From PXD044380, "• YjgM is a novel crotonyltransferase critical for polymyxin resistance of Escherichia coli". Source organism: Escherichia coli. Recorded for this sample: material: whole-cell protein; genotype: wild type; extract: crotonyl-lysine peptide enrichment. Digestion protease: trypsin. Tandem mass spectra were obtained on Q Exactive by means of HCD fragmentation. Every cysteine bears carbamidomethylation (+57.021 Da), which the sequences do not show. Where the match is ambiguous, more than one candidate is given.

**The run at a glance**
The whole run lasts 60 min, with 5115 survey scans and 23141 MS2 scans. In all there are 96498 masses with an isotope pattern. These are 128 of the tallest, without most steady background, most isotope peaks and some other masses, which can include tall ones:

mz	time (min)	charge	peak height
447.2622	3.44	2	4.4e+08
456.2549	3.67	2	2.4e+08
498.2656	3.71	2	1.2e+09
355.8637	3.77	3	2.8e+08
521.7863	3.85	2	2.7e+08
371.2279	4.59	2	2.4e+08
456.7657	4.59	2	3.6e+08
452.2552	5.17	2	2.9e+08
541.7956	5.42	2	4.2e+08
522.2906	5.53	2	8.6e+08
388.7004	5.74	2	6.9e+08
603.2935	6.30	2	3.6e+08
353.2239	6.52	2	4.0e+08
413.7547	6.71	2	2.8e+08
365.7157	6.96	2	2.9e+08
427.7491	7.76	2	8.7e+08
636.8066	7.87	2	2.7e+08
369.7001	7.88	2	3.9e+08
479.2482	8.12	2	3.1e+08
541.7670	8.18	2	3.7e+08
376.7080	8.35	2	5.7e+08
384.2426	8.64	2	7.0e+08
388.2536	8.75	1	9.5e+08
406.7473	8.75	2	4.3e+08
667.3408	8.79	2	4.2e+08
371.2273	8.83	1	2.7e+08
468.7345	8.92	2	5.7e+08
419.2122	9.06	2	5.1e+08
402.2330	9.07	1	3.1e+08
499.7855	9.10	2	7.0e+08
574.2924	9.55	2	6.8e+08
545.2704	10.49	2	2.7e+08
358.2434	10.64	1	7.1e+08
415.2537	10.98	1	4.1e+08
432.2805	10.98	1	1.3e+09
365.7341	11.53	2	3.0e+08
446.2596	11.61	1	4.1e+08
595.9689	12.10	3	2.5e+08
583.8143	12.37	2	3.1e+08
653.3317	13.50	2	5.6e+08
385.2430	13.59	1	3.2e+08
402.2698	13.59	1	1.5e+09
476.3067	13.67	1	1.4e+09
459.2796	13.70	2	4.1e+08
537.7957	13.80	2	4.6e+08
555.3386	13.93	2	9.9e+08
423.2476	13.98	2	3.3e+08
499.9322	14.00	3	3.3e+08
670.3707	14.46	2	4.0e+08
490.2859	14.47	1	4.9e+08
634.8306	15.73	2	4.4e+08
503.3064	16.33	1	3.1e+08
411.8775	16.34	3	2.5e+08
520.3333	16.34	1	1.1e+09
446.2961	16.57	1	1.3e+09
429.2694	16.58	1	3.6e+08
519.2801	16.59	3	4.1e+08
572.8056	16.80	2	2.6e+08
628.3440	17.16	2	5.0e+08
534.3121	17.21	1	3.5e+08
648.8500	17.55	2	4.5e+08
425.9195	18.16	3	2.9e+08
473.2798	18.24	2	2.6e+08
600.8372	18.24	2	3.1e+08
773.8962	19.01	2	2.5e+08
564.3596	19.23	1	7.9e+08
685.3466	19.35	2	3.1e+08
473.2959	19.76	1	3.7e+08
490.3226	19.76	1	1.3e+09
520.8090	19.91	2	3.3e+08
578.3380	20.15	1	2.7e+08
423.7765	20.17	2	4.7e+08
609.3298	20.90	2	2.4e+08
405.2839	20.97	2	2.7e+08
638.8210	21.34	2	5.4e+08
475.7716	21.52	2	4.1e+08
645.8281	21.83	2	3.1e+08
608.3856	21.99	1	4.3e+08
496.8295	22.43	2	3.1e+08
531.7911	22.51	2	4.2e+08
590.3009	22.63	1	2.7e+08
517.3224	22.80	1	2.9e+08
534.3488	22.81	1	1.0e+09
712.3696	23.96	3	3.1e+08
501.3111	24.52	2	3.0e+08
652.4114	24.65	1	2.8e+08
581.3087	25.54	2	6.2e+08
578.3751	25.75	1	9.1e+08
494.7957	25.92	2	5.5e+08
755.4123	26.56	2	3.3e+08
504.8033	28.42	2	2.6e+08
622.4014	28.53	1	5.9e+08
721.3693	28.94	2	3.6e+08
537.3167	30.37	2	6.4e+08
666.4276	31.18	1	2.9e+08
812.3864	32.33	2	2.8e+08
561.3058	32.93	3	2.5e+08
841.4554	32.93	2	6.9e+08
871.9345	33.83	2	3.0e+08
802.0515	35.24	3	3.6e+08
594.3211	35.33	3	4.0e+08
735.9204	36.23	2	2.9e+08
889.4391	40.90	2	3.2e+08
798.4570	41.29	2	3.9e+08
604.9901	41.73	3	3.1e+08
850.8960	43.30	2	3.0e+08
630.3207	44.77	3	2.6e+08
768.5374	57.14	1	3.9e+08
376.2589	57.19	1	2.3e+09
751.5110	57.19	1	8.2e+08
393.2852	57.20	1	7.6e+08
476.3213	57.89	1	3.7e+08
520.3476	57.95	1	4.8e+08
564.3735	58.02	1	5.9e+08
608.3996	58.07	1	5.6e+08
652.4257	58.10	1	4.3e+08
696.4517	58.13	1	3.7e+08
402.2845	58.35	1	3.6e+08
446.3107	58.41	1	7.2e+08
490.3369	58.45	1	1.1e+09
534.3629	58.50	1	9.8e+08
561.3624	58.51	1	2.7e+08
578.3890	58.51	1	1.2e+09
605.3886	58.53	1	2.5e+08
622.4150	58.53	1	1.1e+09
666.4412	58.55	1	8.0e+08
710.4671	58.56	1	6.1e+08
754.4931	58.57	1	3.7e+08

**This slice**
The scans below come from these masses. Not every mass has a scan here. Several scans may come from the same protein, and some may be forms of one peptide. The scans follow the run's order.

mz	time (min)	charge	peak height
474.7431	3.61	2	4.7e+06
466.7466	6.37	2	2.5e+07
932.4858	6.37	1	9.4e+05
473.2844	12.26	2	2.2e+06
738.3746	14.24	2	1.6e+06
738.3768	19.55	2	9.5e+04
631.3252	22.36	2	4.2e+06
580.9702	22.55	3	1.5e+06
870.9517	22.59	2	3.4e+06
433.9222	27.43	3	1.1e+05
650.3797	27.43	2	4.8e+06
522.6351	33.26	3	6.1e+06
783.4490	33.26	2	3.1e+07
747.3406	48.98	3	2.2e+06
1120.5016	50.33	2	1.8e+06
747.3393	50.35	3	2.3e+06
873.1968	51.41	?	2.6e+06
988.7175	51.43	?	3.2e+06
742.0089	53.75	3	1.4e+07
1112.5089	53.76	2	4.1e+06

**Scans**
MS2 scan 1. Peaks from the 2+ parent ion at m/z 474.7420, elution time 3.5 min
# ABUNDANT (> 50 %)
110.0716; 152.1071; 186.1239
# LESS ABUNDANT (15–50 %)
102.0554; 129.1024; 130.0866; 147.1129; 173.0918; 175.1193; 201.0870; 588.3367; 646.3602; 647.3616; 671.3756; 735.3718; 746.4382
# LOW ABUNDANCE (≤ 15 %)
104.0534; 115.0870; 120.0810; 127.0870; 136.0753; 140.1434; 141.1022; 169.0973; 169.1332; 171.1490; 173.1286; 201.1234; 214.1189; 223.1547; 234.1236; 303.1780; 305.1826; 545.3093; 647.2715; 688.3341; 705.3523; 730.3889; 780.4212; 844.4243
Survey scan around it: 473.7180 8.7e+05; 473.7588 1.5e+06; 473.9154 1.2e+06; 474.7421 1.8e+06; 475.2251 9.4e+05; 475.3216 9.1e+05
What it could be:
#1 NVM[Oxidation]SK[Crotonyl]TGK | fairly high
Protein: Pyruvate kinase I (pykF, P0AD62)
Peak identities:
186.12: a2
129.10: y1-H2O
147.11: y1
735.37: y6
671.38: y6-CH4SO
588.34: y5
130.09: y1-NH3
104.05: imm. M
305.18: y3
214.12: b2

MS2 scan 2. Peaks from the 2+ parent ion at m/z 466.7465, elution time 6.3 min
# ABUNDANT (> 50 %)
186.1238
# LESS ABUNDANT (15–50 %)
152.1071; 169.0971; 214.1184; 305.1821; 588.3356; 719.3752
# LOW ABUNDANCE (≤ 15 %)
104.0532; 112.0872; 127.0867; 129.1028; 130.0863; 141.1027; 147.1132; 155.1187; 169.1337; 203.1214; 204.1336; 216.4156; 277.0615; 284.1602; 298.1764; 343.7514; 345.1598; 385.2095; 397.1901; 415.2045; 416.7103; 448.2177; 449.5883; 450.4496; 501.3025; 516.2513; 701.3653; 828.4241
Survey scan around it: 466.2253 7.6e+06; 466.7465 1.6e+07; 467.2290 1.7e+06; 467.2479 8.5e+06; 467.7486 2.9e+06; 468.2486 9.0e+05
Against scan 1, the neutral mass is about 15.99 Da lighter. The peaks in common include that scan's b2, y1, y3 and y5. Shifted by that mass: that scan's y6 to 719.38.
What it could be:
#1 NVMSK[Crotonyl]TGK | high
Protein: Pyruvate kinase I (pykF, P0AD62)
Peak identities:
186.12: a2
719.38: y6
588.34: y5
305.18: y3
214.12: b2
129.10: y1-H2O
501.30: y4
147.11: y1
385.21: int SK[Crotonyl]T
204.13: y2
701.37: y6-H2O
104.05: imm. M
516.25: int MSK[Crotonyl]T
298.18: int K[Crotonyl]T
284.16: int SK[Crotonyl]
130.09: y1-NH3
345.16: b3

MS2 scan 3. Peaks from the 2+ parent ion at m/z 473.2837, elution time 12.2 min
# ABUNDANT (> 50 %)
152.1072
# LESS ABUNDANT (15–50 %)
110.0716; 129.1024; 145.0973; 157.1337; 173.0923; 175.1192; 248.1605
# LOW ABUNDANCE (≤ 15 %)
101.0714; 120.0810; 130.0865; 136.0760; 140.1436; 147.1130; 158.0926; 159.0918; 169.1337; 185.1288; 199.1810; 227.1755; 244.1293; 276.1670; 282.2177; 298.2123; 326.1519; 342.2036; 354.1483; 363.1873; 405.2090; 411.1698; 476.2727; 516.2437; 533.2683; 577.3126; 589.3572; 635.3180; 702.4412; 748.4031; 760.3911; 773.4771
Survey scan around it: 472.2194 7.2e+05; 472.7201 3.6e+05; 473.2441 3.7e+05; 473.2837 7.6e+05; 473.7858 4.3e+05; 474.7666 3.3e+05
What it could be:
#1 TAAILLDTK | high
Protein: Pyruvate kinase I (pykF, P0AD62)
Peak identities:
145.10: a2
173.09: b2
129.10: y1-H2O
248.16: y2
589.36: y5
773.48: y7
244.13: b3
147.11: y1
363.19: y3
476.27: y4
702.44: y6
130.09: y1-NH3
298.21: int AIL
342.20: int LLD

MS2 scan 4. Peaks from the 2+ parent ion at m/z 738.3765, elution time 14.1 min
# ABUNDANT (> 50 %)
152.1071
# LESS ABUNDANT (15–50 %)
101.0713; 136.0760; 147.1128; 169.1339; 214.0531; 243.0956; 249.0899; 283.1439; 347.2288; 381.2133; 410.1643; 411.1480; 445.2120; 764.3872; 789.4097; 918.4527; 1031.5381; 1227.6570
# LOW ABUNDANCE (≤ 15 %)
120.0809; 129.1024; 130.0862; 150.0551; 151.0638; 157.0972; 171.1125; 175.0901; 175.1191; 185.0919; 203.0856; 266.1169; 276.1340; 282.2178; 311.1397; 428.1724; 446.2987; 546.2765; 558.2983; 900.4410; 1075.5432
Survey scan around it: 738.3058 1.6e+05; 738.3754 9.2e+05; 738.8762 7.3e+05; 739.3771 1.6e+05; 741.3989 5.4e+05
What it could be:
#1 TM[Oxidation]K[Crotonyl]LEGGNDVSLK | high
Protein: Pyruvate kinase I (pykF, P0AD62)
Peak identities:
918.45: y9
445.21: b3
789.41: y8
1031.54: y10
1227.66: y11
347.23: y3
249.09: b2
381.21: b3-CH4SO
147.11: y1
129.10: y1-H2O
185.09: b2-CH4SO
446.30: y4
900.44: y9-H2O
130.09: y1-NH3
558.30: b4

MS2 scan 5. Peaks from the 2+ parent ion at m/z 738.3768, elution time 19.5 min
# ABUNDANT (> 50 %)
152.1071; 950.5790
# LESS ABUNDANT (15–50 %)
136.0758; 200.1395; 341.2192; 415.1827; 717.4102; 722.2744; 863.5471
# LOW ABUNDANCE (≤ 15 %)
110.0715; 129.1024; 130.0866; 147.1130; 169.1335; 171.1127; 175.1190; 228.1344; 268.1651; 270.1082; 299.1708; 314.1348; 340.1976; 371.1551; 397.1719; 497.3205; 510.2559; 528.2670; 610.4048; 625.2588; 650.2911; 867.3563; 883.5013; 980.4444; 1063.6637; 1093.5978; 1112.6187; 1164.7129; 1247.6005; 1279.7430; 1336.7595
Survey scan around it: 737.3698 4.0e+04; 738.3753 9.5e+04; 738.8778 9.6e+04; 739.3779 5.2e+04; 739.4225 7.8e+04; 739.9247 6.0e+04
What it could be:
#1 TM[Oxidation]K[Crotonyl]LEGGNDVSLK | low
#2 TM[Oxidation]KLEGGNDVSLK[Crotonyl] | very low
These differ only in where the modification sits.
Protein: Pyruvate kinase I (pykF, P0AD62), if the peptide is right
Peak identities, taking the likeliest candidate:
147.11: y1
129.10: y1-H2O
130.09: y1-NH3

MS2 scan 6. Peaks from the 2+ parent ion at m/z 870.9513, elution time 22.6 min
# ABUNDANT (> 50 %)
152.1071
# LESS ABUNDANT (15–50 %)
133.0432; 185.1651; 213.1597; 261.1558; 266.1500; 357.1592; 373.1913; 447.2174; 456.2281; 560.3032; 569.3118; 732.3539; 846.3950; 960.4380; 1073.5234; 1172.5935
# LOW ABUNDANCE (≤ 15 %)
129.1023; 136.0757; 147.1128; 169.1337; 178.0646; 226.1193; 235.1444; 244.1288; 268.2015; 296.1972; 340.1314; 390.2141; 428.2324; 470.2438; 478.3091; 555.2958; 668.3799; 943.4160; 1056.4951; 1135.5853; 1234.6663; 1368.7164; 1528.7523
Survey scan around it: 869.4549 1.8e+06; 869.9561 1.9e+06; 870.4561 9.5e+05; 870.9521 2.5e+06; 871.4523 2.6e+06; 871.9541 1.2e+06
What it could be:
#1 VICK[Crotonyl]VLNNGDLGENK | high
Protein: Pyruvate kinase I (pykF, P0AD62)
Peak identities:
1073.52: y10
357.16: int CK[Crotonyl]
185.17: a2
456.23: int CK[Crotonyl]V
960.44: y9
133.04: imm. C(cam)
1172.59: y11
447.22: y4
569.31: b4
560.30: y5
261.16: y2
373.19: b3
846.40: y8
732.35: y7
213.16: b2
129.10: y1-H2O
668.38: b5
244.13: y2-NH3
470.24: int ICK[Crotonyl]
1056.50: y10-NH3
943.42: y9-NH3
268.20: int K[Crotonyl]V-CO
1368.72: y12
296.20: int K[Crotonyl]V
147.11: y1
1528.75: y13

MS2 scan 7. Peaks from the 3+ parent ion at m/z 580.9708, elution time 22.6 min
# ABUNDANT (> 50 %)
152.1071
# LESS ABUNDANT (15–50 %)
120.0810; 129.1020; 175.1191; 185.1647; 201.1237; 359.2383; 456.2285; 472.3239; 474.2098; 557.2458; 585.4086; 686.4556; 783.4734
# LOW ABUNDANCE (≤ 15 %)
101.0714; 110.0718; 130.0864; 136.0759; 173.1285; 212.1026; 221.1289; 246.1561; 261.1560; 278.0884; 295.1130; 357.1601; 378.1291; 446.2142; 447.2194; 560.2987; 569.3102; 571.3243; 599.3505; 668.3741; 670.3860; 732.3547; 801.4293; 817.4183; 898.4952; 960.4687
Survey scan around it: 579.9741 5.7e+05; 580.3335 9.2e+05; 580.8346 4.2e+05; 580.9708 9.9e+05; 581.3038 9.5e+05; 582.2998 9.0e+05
The same neutral mass as scan 6, at another charge and at about the same time. The peaks in common include that scan's b4, b5, y2, y4, y5 and y7.
What it could be:
#1 VICK[Crotonyl]VLNNGDLGENK | fairly high
Protein: Pyruvate kinase I (pykF, P0AD62)
Peak identities:
185.16: a2
129.10: y1-H2O
447.22: y4
261.16: y2
732.35: y7
560.30: y5
569.31: b4
130.09: y1-NH3
668.37: b5

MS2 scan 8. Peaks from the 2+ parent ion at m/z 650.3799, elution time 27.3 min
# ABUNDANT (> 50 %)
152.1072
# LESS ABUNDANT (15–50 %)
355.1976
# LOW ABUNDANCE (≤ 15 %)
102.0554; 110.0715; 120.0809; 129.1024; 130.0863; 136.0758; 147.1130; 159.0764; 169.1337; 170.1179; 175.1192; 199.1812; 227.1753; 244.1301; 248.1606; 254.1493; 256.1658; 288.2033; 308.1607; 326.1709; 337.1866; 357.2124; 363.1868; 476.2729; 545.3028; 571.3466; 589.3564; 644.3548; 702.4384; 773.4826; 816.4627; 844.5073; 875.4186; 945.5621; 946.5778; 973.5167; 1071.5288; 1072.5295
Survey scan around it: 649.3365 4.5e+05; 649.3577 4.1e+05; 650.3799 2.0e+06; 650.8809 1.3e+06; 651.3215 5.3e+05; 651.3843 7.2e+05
Against scan 3, the neutral mass is about 354.19 Da heavier. Shared peaks include scan 3's y1, y2, y3, y4, y5, y6 and y7.
What it could be:
#1 TGK[Crotonyl]TAAILLDTK | high
Protein: Pyruvate kinase I (pykF, P0AD62)
Peak identities:
355.20: b3
945.56: y9
248.16: y2
844.51: y8
129.10: y1-H2O
773.48: y7
589.36: y5
147.11: y1
363.19: y3
476.27: y4
571.35: y10^2
337.19: b3-H2O
702.44: y6
130.09: y1-NH3
256.17: int AAI
357.21: int TAAI
244.13: int TAA
159.08: b2

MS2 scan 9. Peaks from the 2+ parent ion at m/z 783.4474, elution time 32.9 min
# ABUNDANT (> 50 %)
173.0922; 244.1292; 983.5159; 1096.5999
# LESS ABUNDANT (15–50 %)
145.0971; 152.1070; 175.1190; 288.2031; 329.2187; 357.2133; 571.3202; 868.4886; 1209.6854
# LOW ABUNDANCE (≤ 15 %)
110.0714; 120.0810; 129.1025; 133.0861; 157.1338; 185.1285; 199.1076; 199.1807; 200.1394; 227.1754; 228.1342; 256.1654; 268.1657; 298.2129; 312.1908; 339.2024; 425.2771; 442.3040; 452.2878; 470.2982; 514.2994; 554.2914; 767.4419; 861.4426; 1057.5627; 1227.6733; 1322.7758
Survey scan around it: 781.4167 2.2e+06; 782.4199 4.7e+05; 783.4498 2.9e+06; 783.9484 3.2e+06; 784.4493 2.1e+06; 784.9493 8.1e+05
Compared with scan 3, the neutral mass is about 620.33 Da heavier. The peaks in common include scan 3's b2 and b3. Moved by the same mass: scan 3's y1 to 767.44 (y6 here), y2 to 868.49 (y7 here), y3 to 983.52 (y8 here), y4 to 1096.60 (y9 here), y5 to 1209.69 (y10 here).
What it could be:
#1 TAAILLDTK[Crotonyl]GPEIR | high
Protein: Pyruvate kinase I (pykF, P0AD62)
Peak identities:
244.13: b3
173.09: b2
1096.60: y9
983.52: y8
1209.69: y10
357.21: b4
571.32: y5
868.49: y7
329.22: a4
288.20: y2
175.12: y1
145.10: a2
514.30: y4
470.30: b5
157.13: int AI-CO
767.44: y6
185.13: int AI
339.20: b4-H2O
452.29: b5-H2O
199.18: int IL-CO
227.18: int IL
298.21: int AIL
442.30: a5
1322.78: y11
256.17: int AAI
554.29: y5-NH3

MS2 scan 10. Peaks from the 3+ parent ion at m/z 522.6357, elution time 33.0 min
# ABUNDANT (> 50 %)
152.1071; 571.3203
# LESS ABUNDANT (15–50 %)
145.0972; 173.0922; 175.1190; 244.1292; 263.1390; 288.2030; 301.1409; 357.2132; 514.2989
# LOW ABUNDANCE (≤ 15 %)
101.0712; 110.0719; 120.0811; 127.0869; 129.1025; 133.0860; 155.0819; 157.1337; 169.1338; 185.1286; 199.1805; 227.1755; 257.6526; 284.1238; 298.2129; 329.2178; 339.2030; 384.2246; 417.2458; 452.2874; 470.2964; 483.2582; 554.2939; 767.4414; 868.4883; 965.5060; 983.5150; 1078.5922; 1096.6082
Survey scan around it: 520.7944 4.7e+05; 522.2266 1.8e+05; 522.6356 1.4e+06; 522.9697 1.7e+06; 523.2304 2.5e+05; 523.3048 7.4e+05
Same neutral mass as scan 9, at another charge and at about the same time. The peaks in common include scan 9's y1, y2, y4, y5, y6, y7, y8 and y9.
What it could be:
#1 TAAILLDTK[Crotonyl]GPEIR | high
Protein: Pyruvate kinase I (pykF, P0AD62)
Peak identities:
571.32: y5
145.10: a2
173.09: b2
244.13: b3
288.20: y2
514.30: y4
357.21: b4
175.12: y1
767.44: y6
157.13: int AI-CO
199.18: int IL-CO
185.13: int AI
983.52: y8
470.30: b5
257.65: y4^2
329.22: a4
868.49: y7
227.18: int IL
965.51: y8-H2O
417.25: y3
298.21: int AIL
452.29: b5-H2O
284.12: int GPE
339.20: b4-H2O
554.29: y5-NH3
1078.59: y9-H2O
1096.61: y9
155.08: b2-H2O
483.26: y8-H2O^2
384.22: y6^2

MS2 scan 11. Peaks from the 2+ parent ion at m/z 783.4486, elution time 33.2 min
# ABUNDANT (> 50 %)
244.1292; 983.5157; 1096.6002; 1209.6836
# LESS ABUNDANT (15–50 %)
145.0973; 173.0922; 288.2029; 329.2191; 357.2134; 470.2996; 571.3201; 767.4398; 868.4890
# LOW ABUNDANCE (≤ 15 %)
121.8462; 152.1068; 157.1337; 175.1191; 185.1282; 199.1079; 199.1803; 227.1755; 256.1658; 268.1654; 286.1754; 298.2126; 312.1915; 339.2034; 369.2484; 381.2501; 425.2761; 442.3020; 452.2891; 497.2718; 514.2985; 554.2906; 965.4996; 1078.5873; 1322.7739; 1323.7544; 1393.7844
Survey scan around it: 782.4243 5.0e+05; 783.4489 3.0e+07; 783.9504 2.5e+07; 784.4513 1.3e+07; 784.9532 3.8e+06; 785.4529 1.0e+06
The same precursor as scan 9 and at about the same time. Recurring here: that scan's y4, y5, y6, y7, y8, y9, y10 and y11.
What it could be:
#1 TAAILLDTK[Crotonyl]GPEIR | high
Protein: Pyruvate kinase I (pykF, P0AD62)
Peak identities:
244.13: b3
1096.60: y9
983.52: y8
1209.68: y10
173.09: b2
571.32: y5
357.21: b4
868.49: y7
329.22: a4
288.20: y2
145.10: a2
470.30: b5
767.44: y6
514.30: y4
157.13: int AI-CO
175.12: y1
452.29: b5-H2O
339.20: b4-H2O
1322.77: y11
185.13: int AI
227.18: int IL
199.18: int IL-CO
442.30: a5
1078.59: y9-H2O
256.17: int AAI
298.21: int AIL
554.29: y5-NH3
965.50: y8-H2O
369.25: int AAIL
497.27: y4-NH3

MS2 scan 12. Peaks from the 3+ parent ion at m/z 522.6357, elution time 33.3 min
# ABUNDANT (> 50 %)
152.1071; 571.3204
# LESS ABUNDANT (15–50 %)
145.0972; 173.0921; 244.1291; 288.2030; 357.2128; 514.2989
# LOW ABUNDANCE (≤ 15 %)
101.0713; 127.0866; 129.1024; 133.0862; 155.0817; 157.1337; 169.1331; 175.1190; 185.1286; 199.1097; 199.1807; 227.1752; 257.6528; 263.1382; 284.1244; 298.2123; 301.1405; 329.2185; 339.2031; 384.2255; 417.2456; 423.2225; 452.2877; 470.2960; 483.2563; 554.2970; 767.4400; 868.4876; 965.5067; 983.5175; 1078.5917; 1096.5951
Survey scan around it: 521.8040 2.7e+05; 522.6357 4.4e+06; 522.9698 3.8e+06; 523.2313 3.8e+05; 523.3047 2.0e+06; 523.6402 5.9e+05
The same precursor as scan 10 and at about the same time. The peaks in common include that scan's y4, y4^2, y5, y6, y6^2, y7, y8 and y9.
What it could be:
#1 TAAILLDTK[Crotonyl]GPEIR | high
Protein: Pyruvate kinase I (pykF, P0AD62)
Peak identities:
571.32: y5
145.10: a2
173.09: b2
244.13: b3
288.20: y2
514.30: y4
357.21: b4
175.12: y1
767.44: y6
185.13: int AI
157.13: int AI-CO
199.18: int IL-CO
470.30: b5
983.52: y8
868.49: y7
227.18: int IL
329.22: a4
257.65: y4^2
965.51: y8-H2O
298.21: int AIL
452.29: b5-H2O
417.25: y3
554.30: y5-NH3
339.20: b4-H2O
155.08: b2-H2O
1096.60: y9
1078.59: y9-H2O
384.23: y6^2
284.12: int GPE
483.26: y8-H2O^2

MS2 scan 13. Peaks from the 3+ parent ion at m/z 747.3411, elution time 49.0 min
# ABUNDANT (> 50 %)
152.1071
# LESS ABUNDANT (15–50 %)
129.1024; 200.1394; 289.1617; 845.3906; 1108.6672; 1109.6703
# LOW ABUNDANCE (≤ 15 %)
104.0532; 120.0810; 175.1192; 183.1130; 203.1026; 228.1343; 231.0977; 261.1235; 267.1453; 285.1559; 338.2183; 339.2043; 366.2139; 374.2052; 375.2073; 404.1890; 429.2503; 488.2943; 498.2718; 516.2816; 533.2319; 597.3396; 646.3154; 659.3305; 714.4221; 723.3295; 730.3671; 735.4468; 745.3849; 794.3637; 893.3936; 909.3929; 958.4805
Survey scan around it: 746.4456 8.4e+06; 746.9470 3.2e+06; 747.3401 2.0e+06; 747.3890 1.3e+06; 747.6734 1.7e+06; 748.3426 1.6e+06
What it could be:
#1 TESEEMLAK[Crotonyl]MLDAGM[Oxidation]NVMR | low
#2 TESEEMLAK[Crotonyl]MLDAGMNVM[Oxidation]R | low
These differ only in where the modification sits.
Protein: Pyruvate kinase I (pykF, P0AD62)
Peak identities, taking the likeliest candidate:
845.39: y8-CH4SO
104.05: imm. M
659.33: y6-CH4SO
909.39: y8
730.37: y7-CH4SO
723.33: y6
958.48: y9-CH4SO
203.10: a2
175.12: y1
231.10: b2
794.36: y7

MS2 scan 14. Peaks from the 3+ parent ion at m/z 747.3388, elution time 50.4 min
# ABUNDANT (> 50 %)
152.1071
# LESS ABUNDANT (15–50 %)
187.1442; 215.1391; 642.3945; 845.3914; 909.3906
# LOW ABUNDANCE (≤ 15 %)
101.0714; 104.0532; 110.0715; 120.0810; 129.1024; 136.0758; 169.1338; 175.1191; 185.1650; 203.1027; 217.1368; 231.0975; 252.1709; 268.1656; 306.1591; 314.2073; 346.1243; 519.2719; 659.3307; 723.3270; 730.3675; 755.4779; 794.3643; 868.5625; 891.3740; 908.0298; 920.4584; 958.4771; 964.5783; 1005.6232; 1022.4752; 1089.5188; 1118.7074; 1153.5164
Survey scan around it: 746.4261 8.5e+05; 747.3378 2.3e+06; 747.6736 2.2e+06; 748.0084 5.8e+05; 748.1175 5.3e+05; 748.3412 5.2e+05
What it could be:
#1 TESEEMLAK[Crotonyl]MLDAGM[Oxidation]NVMR | high
Protein: Pyruvate kinase I (pykF, P0AD62)
Peak identities:
909.39: y8
845.39: y8-CH4SO
104.05: imm. M
175.12: y1
730.37: y7-CH4SO
723.33: y6
203.10: a2
794.36: y7
659.33: y6-CH4SO
958.48: y9-CH4SO
231.10: b2
1022.48: y9
1089.52: y10-CH4SO
891.37: b8
1153.52: y10
306.16: y2
346.12: int ESE
519.27: y4

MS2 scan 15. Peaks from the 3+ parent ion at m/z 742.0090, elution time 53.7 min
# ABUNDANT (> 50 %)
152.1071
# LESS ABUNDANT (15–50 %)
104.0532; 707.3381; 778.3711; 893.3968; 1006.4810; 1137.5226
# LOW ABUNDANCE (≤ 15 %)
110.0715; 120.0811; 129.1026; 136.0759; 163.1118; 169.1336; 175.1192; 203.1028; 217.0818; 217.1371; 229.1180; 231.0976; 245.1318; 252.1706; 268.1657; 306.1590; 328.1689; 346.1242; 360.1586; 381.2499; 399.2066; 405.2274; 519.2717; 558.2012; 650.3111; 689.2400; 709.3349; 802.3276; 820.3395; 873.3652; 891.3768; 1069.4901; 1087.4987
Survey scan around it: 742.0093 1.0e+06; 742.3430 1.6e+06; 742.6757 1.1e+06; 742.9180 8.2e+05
Relative to scan 14, this peptide measures about 15.99 Da lighter. Recurring here: scan 14's b2, b8, y1, y2 and y4. Moved by the same mass: that scan's y6 to 707.34, y7 to 778.37, y8 to 893.40, y9 to 1006.48, y10 to 1137.52.
What it could be:
#1 TESEEMLAK[Crotonyl]MLDAGMNVMR | high
Protein: Pyruvate kinase I (pykF, P0AD62)
Peak identities:
893.40: y8
778.37: y7
707.34: y6
1006.48: y9
104.05: imm. M
1137.52: y10
203.10: a2
175.12: y1
231.10: b2
268.17: int AK[Crotonyl]
519.27: y4
217.14: int ML-CO
346.12: int ESE
891.38: b8
306.16: y2
650.31: y5
873.37: b8-H2O
381.25: int LAK[Crotonyl]
820.34: b7
217.08: int ES
689.24: b6-H2O
399.21: int AK[Crotonyl]M
360.16: int MLD
229.12: int LD
328.17: int K[Crotonyl]M
802.33: b7-H2O
245.13: int ML
1087.50: b9
405.23: y3
558.20: b5-H2O
1069.49: b9-H2O

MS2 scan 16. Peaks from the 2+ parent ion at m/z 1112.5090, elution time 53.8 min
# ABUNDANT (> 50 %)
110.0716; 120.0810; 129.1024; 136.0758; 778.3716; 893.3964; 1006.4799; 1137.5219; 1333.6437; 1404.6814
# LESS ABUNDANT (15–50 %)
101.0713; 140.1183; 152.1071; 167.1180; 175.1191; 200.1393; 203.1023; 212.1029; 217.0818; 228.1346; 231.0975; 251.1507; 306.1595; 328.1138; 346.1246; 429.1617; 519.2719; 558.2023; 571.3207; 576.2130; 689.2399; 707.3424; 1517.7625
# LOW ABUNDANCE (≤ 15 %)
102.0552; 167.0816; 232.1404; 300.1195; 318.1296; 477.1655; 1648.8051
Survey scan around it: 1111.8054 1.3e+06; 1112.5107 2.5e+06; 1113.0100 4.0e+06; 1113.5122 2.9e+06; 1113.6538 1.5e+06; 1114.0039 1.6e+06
The same neutral mass as scan 15, in a different charge state and at about the same time. Shared peaks include that scan's b2, y1, y2, y4, y7, y8, y9 and y10.
What it could be:
#1 TESEEMLAK[Crotonyl]MLDAGMNVMR | high
Protein: Pyruvate kinase I (pykF, P0AD62)
Peak identities:
778.37: y7
1137.52: y10
1404.68: y12
1333.64: y11
893.40: y8
1006.48: y9
346.12: int ESE
175.12: y1
1517.76: y13
231.10: b2
306.16: y2
217.08: int ES
558.20: b5-H2O
519.27: y4
689.24: b6-H2O
429.16: b4-H2O
328.11: int ESE-H2O
576.21: b5
203.10: a2
318.13: b3
300.12: b3-H2O
102.06: imm. E
477.17: int SEEM
1648.81: y14

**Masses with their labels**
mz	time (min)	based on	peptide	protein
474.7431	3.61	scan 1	NVM[Oxidation]SK[Crotonyl]TGK	pykF
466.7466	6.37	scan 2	NVMSK[Crotonyl]TGK	pykF
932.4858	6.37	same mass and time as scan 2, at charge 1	NVMSK[Crotonyl]TGK	pykF
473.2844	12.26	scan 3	TAAILLDTK	pykF
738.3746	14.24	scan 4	TM[Oxidation]K[Crotonyl]LEGGNDVSLK	pykF
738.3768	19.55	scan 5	TM[Oxidation]K[Crotonyl]LEGGNDVSLK (uncertain)	pykF, if the peptide is right
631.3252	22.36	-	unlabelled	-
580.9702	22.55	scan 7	VICK[Crotonyl]VLNNGDLGENK	pykF
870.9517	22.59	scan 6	VICK[Crotonyl]VLNNGDLGENK	pykF
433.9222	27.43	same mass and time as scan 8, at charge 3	TGK[Crotonyl]TAAILLDTK	pykF
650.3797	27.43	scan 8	TGK[Crotonyl]TAAILLDTK	pykF
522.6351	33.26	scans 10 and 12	TAAILLDTK[Crotonyl]GPEIR	pykF
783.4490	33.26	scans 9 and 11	TAAILLDTK[Crotonyl]GPEIR	pykF
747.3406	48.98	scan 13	TESEEMLAK[Crotonyl]MLDAGM[Oxidation]NVMR (site uncertain)	pykF
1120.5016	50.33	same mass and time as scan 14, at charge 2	TESEEMLAK[Crotonyl]MLDAGM[Oxidation]NVMR	pykF
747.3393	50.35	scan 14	TESEEMLAK[Crotonyl]MLDAGM[Oxidation]NVMR	pykF
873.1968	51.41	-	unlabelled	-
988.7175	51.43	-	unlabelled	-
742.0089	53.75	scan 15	TESEEMLAK[Crotonyl]MLDAGMNVMR	pykF
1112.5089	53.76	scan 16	TESEEMLAK[Crotonyl]MLDAGMNVMR	pykF

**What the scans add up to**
- Scans 1, 2, 3, 4, 6, 7, 8, 9, 10, 11, 12, 13, 14, 15 and 16: 7 peptides of Pyruvate kinase I (pykF, P0AD62). These scans cover residues 14-32, 52-86 and 142-156 of its 470 residues. Scan 5 may belong here too.